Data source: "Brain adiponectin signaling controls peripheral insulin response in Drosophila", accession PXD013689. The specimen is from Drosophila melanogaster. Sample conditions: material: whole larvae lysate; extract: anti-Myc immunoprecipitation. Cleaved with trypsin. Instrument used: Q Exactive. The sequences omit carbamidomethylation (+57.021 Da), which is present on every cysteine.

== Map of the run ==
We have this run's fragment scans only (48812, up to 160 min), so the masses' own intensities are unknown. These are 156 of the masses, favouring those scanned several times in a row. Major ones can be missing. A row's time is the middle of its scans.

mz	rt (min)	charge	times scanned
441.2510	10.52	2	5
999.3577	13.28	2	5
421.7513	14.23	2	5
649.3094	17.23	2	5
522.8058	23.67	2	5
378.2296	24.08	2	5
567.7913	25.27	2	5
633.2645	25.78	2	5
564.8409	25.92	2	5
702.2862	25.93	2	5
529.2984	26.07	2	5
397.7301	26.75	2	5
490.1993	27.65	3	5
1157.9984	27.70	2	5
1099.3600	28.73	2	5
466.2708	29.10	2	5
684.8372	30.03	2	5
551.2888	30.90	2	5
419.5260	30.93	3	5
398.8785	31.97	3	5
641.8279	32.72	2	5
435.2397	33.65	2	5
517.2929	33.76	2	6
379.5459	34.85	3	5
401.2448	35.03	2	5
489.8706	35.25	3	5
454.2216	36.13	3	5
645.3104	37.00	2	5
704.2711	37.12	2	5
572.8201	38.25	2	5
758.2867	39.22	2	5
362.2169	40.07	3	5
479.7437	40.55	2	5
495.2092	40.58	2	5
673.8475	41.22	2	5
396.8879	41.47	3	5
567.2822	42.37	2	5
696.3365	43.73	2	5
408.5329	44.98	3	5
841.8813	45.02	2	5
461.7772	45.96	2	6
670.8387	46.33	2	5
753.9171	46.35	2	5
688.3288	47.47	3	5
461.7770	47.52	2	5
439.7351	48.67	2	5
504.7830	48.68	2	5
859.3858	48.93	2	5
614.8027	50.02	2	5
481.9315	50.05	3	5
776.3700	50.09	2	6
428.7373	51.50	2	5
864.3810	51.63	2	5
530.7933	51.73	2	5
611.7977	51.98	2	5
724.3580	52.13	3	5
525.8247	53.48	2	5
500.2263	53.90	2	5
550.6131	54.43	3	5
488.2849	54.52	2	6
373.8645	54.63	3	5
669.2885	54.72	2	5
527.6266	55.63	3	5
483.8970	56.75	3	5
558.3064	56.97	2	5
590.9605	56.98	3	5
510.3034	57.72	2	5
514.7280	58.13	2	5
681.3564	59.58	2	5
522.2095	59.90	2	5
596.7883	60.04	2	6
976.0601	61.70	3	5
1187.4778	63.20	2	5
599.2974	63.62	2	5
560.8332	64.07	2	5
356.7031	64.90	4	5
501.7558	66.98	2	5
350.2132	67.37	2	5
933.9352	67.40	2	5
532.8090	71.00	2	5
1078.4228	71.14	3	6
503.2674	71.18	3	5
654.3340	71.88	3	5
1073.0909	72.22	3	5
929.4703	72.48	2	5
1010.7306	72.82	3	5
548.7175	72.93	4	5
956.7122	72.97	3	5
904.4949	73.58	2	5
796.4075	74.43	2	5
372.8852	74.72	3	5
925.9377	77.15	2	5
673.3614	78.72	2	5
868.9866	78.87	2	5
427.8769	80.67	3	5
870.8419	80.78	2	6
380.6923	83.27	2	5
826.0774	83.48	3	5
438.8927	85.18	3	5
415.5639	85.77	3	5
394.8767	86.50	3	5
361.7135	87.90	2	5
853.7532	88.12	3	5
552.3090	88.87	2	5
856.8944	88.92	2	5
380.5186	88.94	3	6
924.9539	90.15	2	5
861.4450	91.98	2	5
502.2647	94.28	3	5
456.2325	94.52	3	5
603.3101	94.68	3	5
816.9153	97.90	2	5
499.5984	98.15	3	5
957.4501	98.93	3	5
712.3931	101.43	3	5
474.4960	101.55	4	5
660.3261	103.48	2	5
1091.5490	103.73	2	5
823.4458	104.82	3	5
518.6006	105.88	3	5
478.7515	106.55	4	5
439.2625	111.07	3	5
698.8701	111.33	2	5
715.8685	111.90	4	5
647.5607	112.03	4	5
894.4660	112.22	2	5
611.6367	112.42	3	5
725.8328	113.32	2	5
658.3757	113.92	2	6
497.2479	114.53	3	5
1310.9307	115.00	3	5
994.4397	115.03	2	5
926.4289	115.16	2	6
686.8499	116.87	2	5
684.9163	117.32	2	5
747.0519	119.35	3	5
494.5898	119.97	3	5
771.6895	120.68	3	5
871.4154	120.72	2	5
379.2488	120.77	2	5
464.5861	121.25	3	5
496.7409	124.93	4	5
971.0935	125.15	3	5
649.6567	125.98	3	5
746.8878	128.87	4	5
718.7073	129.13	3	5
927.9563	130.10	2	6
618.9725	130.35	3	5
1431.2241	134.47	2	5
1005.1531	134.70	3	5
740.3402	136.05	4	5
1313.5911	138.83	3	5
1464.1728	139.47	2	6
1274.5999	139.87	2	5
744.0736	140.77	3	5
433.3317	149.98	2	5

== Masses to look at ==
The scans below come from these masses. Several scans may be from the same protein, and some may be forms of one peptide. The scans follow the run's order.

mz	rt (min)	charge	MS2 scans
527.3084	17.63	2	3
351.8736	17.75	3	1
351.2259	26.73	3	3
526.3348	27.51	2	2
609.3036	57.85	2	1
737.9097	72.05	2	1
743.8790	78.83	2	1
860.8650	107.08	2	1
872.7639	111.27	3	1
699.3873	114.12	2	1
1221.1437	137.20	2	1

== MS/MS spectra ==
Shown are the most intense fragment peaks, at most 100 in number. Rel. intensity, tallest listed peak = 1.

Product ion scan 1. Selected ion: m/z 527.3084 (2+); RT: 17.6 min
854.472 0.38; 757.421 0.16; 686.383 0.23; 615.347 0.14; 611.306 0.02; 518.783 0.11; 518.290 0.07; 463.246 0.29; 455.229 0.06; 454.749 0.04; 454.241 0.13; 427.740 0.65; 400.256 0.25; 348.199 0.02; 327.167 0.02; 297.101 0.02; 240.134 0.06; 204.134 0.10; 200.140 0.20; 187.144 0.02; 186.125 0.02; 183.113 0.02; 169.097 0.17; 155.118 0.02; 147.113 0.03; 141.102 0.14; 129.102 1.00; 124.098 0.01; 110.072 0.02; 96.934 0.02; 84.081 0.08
ID: AKPAASGAPVGK
Estimated probability: 0.99
Fragment matches: y_1 147.113; y_2 204.134; y_4 400.256; y_7 615.347; y_8 686.383; y_9 757.421; y_10 854.472; y_10²⁺ 427.740; b_2 200.140; y_1-H2O 129.102; y_2-H2O 186.125; b_2-NH3 183.113; int PA-CO 141.102; int PA 169.097; int PAA 240.134; int PAAS 327.167; int PAASGA 455.229; imm. K-NH3 84.081

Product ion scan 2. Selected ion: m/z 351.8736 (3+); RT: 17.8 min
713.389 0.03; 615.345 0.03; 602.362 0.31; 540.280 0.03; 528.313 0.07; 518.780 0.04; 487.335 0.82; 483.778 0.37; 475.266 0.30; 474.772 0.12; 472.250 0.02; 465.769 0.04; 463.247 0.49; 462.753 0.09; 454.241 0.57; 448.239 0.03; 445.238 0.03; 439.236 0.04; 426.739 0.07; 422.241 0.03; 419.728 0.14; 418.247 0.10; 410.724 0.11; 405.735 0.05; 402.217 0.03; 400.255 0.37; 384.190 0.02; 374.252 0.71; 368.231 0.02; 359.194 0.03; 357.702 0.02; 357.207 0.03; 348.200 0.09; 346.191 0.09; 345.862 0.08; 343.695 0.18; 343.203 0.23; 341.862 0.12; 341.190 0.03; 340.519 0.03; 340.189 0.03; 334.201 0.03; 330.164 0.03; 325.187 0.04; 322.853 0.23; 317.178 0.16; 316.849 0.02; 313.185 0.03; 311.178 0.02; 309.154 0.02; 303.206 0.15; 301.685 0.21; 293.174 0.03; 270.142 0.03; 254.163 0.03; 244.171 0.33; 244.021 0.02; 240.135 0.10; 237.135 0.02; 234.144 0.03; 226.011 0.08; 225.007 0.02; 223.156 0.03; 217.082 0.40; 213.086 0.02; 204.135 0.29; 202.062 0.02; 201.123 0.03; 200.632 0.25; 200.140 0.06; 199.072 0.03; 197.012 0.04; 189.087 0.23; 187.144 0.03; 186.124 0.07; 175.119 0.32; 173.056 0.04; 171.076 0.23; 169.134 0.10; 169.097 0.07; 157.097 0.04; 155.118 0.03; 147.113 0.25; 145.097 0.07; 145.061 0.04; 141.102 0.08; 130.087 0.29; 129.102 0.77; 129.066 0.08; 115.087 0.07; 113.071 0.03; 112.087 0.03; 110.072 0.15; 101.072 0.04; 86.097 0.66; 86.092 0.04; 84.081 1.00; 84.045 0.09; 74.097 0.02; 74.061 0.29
Same neutral mass as scan 1, in a different charge state and at about the same time. The peaks in common include scan 1's b_2, y_1, y_2, y_4 and y_7.
ID: AKPAASGAPVGK
Estimated probability: 0.99
Fragment matches: y_1 147.113; y_1²⁺ 74.061; y_2 204.135; y_3 303.206; y_4 400.255; y_4²⁺ 200.632; y_6 528.313; y_7 615.345; y_8²⁺ 343.695; b_2 200.140; b_4 368.231; y_1-H2O 129.102; y_1-NH3 130.087; y_2-H2O 186.124; b_5-NH3 422.241; imm. K-NH3 84.081

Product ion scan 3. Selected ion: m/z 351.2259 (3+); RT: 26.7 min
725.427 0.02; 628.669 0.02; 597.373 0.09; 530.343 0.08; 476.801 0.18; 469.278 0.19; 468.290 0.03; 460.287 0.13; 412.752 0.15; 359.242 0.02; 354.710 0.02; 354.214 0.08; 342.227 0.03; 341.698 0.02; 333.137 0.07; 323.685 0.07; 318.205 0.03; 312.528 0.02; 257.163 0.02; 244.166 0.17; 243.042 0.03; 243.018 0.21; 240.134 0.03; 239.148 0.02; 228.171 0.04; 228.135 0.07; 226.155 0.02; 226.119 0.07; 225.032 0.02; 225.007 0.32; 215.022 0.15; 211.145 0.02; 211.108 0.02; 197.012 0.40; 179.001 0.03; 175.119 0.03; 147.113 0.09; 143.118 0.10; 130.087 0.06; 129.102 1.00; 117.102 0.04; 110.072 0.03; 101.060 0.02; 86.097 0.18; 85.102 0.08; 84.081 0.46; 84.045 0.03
ID: VKVQKPQPK
Estimated probability: 0.99
Fragment matches: y_1 147.113; y_2 244.166; y_4 469.278; y_5 597.373; y_6 725.427; y_7²⁺ 412.752; y_8²⁺ 476.801; y_8³⁺ 318.205; b_2 228.171; y_1-H2O 129.102; y_1-NH3 130.087; y_2-H2O 226.155; y_3-H2O 354.214; y_6-NH3²⁺ 354.710; y_8-NH3²⁺ 468.290; b_2-NH3 211.145; imm. Q-NH3 84.045; imm. K-NH3 84.081

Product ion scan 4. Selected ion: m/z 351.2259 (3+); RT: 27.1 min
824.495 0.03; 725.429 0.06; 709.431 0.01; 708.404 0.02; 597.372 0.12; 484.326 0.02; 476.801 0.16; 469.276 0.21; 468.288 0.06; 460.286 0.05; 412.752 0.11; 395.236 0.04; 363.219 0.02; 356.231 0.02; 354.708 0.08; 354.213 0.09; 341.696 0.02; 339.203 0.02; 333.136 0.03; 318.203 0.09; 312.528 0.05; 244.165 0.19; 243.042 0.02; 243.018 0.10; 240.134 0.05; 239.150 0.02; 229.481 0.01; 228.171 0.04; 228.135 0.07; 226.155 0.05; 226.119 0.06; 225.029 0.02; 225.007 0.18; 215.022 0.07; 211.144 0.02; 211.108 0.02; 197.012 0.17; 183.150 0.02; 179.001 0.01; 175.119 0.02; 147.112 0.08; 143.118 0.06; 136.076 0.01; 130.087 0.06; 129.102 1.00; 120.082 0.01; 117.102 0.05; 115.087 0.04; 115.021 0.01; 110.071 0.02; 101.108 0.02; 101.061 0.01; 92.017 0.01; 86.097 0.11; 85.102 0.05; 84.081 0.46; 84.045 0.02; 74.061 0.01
Same precursor as scan 3 and at about the same time. Recurring here: that scan's y_1, y_2, y_4, y_5, y_6, y_7²⁺, y_8²⁺ and y_8³⁺.
ID: VKVQKPQPK
Estimated probability: 0.99
Fragment matches: y_1 147.112; y_1²⁺ 74.061; y_2 244.165; y_4 469.276; y_5 597.372; y_6 725.429; y_6²⁺ 363.219; y_7 824.495; y_7²⁺ 412.752; y_8²⁺ 476.801; y_8³⁺ 318.203; b_2 228.171; y_1-H2O 129.102; y_1-NH3 130.087; y_2-H2O 226.155; y_3-H2O 354.213; y_6-NH3 708.404; y_6-NH3²⁺ 354.708; y_8-NH3²⁺ 468.288; b_2-NH3 211.144; int KVQ 356.231; int KVQK 484.326; imm. Q-NH3 84.045; imm. K-NH3 84.081; imm. K 101.108

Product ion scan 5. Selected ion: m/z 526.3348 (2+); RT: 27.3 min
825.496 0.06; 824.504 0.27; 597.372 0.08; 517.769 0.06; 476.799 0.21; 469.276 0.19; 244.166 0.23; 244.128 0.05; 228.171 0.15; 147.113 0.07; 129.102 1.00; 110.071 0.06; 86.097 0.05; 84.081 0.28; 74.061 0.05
The same neutral mass as scan 3, at another charge. Shared peaks include scan 3's b_2, y_1, y_2, y_4, y_5 and y_8²⁺.
ID: VKVQKPQPK
Estimated probability: 0.99
Fragment matches: y_1 147.113; y_2 244.166; y_4 469.276; y_5 597.372; y_7 824.504; y_8²⁺ 476.799; b_2 228.171; y_1-H2O 129.102; imm. K-NH3 84.081

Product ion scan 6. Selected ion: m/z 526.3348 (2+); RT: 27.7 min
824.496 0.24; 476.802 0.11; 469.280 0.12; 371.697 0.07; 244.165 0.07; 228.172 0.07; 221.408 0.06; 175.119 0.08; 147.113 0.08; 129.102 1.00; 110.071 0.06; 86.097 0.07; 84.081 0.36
Same precursor as scan 5 and at about the same time. Shared peaks include that scan's b_2, y_1, y_2, y_4, y_7 and y_8²⁺.
ID: VKVQKPQPK
Estimated probability: 0.99
Fragment matches: y_1 147.113; y_2 244.165; y_4 469.280; y_7 824.496; y_8²⁺ 476.802; b_2 228.172; y_1-H2O 129.102; imm. K-NH3 84.081

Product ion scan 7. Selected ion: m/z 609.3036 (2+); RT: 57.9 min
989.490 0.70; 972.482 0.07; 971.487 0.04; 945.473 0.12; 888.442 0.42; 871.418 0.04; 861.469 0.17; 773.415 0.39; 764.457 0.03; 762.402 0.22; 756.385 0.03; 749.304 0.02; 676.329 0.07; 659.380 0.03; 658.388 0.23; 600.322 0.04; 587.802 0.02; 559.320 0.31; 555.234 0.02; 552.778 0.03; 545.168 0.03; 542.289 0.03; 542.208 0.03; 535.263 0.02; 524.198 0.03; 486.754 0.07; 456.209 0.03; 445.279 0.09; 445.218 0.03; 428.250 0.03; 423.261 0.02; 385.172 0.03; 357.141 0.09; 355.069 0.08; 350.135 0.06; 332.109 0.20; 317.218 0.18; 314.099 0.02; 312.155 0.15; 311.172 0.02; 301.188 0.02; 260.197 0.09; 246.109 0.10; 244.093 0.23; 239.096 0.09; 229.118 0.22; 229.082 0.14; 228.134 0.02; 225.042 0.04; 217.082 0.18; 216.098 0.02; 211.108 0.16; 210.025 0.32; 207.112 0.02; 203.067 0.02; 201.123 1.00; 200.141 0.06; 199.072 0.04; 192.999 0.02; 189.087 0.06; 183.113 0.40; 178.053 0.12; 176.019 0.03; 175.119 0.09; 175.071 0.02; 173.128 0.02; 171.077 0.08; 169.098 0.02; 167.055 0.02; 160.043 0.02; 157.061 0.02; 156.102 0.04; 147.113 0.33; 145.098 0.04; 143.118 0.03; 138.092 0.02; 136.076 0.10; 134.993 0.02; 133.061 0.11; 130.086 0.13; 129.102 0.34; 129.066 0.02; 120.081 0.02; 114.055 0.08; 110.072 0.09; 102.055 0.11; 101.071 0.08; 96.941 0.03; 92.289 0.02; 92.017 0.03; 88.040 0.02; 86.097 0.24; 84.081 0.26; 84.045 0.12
ID: EVTDDVNQGLK
Estimated probability: 0.99
Fragment matches: y_1 147.113; y_2 260.197; y_3 317.218; y_4 445.279; y_5 559.320; y_6 658.388; y_7 773.415; y_8 888.442; y_9 989.490; b_2 229.118; y_1-H2O 129.102; y_1-NH3 130.086; y_4-NH3 428.250; y_5-NH3 542.289; y_7-NH3 756.385; y_8-NH3 871.418; y_9-H2O 971.487; b_2-H2O 211.108; b_3-H2O 312.155; b_5-H2O 542.208; a_1 102.055; a_2 201.123; int TD-CO 189.087; int TD-H2O 199.072; int TD 217.082; int TDD-H2O 314.099; int TDD 332.109; imm. E-H2O 84.045; imm. K-NH3 84.081; imm. L/I 86.097; imm. D 88.040; imm. Q 101.071

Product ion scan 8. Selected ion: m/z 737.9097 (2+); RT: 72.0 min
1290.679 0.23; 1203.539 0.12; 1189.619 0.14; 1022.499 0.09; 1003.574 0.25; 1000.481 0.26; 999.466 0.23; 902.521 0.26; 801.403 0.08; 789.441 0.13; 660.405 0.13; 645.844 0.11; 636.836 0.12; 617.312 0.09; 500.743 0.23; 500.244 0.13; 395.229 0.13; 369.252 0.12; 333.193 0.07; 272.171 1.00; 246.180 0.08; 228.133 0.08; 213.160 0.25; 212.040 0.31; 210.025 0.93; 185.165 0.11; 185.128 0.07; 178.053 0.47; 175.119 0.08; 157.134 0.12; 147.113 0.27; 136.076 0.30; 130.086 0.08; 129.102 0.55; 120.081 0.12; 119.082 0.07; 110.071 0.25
ID: LATDATLELASNKK
Estimated probability: 0.99
Fragment matches: y_1 147.113; y_6 660.405; y_7 789.441; y_7²⁺ 395.229; y_8 902.521; y_9 1003.574; y_11 1189.619; y_12 1290.679; y_12²⁺ 645.844; b_2 185.128; y_1-H2O 129.102; y_1-NH3 130.086; y_12-H2O²⁺ 636.836; a_2 157.134

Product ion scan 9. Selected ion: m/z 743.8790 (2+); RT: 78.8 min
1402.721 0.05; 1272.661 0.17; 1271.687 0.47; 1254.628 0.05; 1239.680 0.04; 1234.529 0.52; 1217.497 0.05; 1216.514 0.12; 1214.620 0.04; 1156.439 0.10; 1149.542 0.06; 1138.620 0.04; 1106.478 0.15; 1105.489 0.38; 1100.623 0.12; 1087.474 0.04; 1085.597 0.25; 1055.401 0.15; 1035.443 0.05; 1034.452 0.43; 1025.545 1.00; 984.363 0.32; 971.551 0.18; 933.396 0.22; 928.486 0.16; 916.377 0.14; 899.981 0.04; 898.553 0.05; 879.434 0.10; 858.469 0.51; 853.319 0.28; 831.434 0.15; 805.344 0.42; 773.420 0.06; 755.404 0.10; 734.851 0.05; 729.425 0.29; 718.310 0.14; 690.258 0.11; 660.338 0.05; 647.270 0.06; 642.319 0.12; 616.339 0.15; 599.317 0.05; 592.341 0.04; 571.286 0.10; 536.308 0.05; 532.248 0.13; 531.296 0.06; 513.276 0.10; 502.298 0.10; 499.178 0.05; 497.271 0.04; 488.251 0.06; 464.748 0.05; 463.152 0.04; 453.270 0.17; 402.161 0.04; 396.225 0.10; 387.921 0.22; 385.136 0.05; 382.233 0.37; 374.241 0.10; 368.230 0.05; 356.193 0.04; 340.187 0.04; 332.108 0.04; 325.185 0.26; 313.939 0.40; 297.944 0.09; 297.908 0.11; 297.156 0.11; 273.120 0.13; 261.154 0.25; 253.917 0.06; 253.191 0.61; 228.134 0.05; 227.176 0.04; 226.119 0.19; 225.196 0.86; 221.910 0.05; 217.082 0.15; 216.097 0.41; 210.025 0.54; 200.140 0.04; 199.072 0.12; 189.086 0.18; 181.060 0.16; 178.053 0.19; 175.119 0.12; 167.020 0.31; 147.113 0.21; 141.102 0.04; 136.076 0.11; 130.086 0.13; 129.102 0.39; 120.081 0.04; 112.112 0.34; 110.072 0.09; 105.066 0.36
ID: SQGENLELNQLNK
Estimated probability: 0.99
Fragment matches: y_1 147.113; y_2 261.154; y_3 374.241; y_4 502.298; y_5 616.339; y_6 729.425; y_7 858.469; y_8 971.551; y_9 1085.597; b_2 216.097; b_3 273.120; b_4 402.161; y_1-H2O 129.102; y_1-NH3 130.086; y_5-NH3 599.317; y_11-NH3 1254.628; b_2-NH3 199.072; b_4-NH3 385.136; b_5-NH3 499.178

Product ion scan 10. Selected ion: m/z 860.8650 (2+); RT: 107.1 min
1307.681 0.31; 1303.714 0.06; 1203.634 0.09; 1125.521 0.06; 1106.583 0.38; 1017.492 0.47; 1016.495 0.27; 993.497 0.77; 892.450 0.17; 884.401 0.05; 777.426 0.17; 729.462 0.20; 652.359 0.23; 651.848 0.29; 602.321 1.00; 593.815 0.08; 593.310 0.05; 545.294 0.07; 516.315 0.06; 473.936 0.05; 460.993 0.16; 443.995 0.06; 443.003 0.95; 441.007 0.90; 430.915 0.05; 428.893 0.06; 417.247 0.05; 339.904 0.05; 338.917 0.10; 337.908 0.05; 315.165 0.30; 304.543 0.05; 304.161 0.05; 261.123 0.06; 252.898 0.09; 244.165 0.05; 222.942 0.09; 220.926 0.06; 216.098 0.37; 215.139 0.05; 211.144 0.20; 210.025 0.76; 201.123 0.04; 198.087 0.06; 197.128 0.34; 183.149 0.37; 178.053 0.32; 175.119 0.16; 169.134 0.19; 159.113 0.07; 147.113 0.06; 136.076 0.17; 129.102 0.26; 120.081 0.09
ID: no peptide assigned

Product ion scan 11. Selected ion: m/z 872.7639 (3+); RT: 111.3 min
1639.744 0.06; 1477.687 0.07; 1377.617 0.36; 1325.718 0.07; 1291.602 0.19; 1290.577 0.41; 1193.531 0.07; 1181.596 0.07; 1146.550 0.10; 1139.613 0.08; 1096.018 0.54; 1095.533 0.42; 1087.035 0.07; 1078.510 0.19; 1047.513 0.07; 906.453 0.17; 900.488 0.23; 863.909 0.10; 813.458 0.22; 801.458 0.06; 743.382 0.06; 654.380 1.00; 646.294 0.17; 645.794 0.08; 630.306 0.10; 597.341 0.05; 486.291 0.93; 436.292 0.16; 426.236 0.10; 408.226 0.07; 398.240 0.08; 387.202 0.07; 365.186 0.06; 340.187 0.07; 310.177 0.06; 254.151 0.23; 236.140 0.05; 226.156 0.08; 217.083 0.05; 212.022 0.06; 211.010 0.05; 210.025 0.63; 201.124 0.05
ID: GPVATPPIKDYVSPDGDYLHQSMK as its M+1 isotope
Estimated probability: 0.99
Fragment matches: y_3 365.186; y_5 630.306; y_6 743.382; y_7 906.453; y_9 1078.510; y_10 1193.531; y_11 1290.577; y_11²⁺ 645.794; y_12 1377.617; y_14 1639.744; y_19²⁺ 1095.533; b_3 254.151; b_5 426.236; b_11 1139.613; b_13 1325.718; b_3-H2O 236.140; b_5-H2O 408.226; a_3 226.156; a_5 398.240; int PPIK 436.292; y_11²⁺ iso1 646.294

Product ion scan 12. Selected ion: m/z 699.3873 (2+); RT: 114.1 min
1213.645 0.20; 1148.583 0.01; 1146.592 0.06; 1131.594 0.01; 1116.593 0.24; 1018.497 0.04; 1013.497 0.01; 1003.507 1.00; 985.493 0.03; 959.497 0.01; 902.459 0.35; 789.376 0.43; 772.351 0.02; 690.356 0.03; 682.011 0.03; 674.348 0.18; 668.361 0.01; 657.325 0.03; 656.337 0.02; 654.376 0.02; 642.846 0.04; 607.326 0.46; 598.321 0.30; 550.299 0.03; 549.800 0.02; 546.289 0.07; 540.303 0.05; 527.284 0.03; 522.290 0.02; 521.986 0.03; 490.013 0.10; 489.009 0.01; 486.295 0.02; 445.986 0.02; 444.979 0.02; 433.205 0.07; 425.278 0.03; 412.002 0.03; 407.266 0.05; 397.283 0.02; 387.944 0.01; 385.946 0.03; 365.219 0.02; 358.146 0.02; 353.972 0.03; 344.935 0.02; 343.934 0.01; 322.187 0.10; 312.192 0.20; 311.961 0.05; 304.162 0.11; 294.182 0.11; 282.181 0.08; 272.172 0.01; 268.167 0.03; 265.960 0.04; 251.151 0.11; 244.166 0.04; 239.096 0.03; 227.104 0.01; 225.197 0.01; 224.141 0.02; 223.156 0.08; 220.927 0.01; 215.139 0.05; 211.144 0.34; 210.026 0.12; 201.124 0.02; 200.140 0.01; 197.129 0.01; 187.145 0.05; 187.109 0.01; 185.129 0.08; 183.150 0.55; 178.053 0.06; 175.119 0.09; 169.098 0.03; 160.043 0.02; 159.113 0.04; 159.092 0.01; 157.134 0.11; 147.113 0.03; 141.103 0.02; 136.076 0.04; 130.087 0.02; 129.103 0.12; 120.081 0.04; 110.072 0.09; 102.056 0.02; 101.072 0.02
ID: LAPLTIDQLEER
Estimated probability: 0.99
Fragment matches: y_1 175.119; y_2 304.162; y_3 433.205; y_4 546.289; y_5 674.348; y_6 789.376; y_7 902.459; y_8 1003.507; y_9 1116.593; y_10 1213.645; y_10²⁺ 607.326; y_11²⁺ 642.846; b_2 185.129; b_3 282.181; y_5-H2O 656.337; y_5-NH3 657.325; y_6-NH3 772.351; y_8-H2O 985.493; y_9-H2O²⁺ 549.800; y_10-H2O²⁺ 598.321; a_2 157.134; int AP-CO 141.103; int AP 169.098; int PL-CO 183.150; int LT-CO 187.145; int LT-H2O 197.129; int PL 211.144; int LT 215.139; int PLT-H2O 294.182; int PLT 312.192; int PLTI 425.278; int PLTID 540.303; int PLTIDQ 668.361; imm. Q 101.072; imm. E 102.056

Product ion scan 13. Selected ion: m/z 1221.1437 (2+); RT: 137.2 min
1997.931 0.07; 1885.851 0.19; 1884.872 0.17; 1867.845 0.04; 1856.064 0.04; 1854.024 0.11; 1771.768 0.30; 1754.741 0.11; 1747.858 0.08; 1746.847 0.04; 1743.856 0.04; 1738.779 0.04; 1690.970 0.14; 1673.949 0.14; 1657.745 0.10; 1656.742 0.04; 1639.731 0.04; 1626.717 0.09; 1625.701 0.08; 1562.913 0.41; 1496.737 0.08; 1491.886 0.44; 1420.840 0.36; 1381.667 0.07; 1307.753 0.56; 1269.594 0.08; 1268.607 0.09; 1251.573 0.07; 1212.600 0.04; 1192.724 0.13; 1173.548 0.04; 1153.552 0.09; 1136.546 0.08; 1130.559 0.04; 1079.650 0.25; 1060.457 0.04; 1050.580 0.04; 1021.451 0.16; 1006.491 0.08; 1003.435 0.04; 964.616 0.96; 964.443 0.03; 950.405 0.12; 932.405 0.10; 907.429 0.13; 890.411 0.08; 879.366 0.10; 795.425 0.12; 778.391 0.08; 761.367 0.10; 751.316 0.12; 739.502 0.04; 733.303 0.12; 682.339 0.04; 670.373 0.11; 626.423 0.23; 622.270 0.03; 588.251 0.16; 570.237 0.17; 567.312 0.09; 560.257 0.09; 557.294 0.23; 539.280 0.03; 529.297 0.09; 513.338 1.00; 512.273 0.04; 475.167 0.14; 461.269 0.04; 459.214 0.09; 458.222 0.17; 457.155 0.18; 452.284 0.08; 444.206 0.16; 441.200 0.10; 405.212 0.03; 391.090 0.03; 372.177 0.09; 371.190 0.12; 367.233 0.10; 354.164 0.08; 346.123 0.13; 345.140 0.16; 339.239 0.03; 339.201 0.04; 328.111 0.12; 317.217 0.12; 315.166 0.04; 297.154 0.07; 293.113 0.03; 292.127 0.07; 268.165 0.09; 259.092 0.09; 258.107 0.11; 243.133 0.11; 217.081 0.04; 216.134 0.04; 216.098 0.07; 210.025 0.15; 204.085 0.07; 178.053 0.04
ID: ESEELYQAAIDIDPQLLPVAVK
Estimated probability: 0.99
Fragment matches: y_3 317.217; y_5 513.338; y_6 626.423; y_7 739.502; y_9 964.616; y_10 1079.650; y_11 1192.724; y_12 1307.753; y_13 1420.840; y_14 1491.886; y_15 1562.913; y_16 1690.970; y_17 1854.024; b_2 217.081; b_3 346.123; b_4 475.167; b_5 588.251; b_6 751.316; b_7 879.366; b_8 950.405; b_9 1021.451; y_16-NH3 1673.949; b_3-H2O 328.111; b_4-H2O 457.155; b_5-H2O 570.237; b_6-H2O 733.303; b_8-H2O 932.405; b_9-H2O 1003.435; a_5 560.257; int EL 243.133; int EE 259.092; int PVA 268.165; int YQ 292.127; int PQL 339.201; int EEL-H2O 354.164; int PVAV 367.233; int AAID 371.190; int EEL 372.177; int LYQ 405.212; int DIDP 441.200; int PQLL 452.284

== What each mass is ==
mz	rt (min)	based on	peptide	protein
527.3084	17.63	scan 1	AKPAASGAPVGK	CG13096
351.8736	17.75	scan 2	AKPAASGAPVGK	CG13096
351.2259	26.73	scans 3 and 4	VKVQKPQPK	CG13096
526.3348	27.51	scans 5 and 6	VKVQKPQPK	CG13096
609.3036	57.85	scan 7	EVTDDVNQGLK	Uncharacterized protein, isoform O (A0A0B4K897)
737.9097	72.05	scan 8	LATDATLELASNKK	CG13096
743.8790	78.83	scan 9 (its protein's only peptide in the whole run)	SQGENLELNQLNK	eIF2A (rests on one peptide)
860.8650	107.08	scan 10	not assigned	-
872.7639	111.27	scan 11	GPVATPPIKDYVSPDGDYLHQSMK as its M+1 isotope	mRpL40
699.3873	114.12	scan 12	LAPLTIDQLEER	mRpL40
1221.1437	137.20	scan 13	ESEELYQAAIDIDPQLLPVAVK	mRpL40

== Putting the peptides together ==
- Scans 1, 2, 3, 4, 5, 6 and 8: 3 peptides of Ribosomal L1 domain-containing protein CG13096 (CG13096, Q9VLK2). These scans cover residues 2-10, 34-47 and 102-113 of its 681 residues.
- Scans 11, 12 and 13: 3 peptides of Large ribosomal subunit protein mL40 (mRpL40, Q9VGP7). These scans cover residues 97-108 and 147-192 of its 196 residues.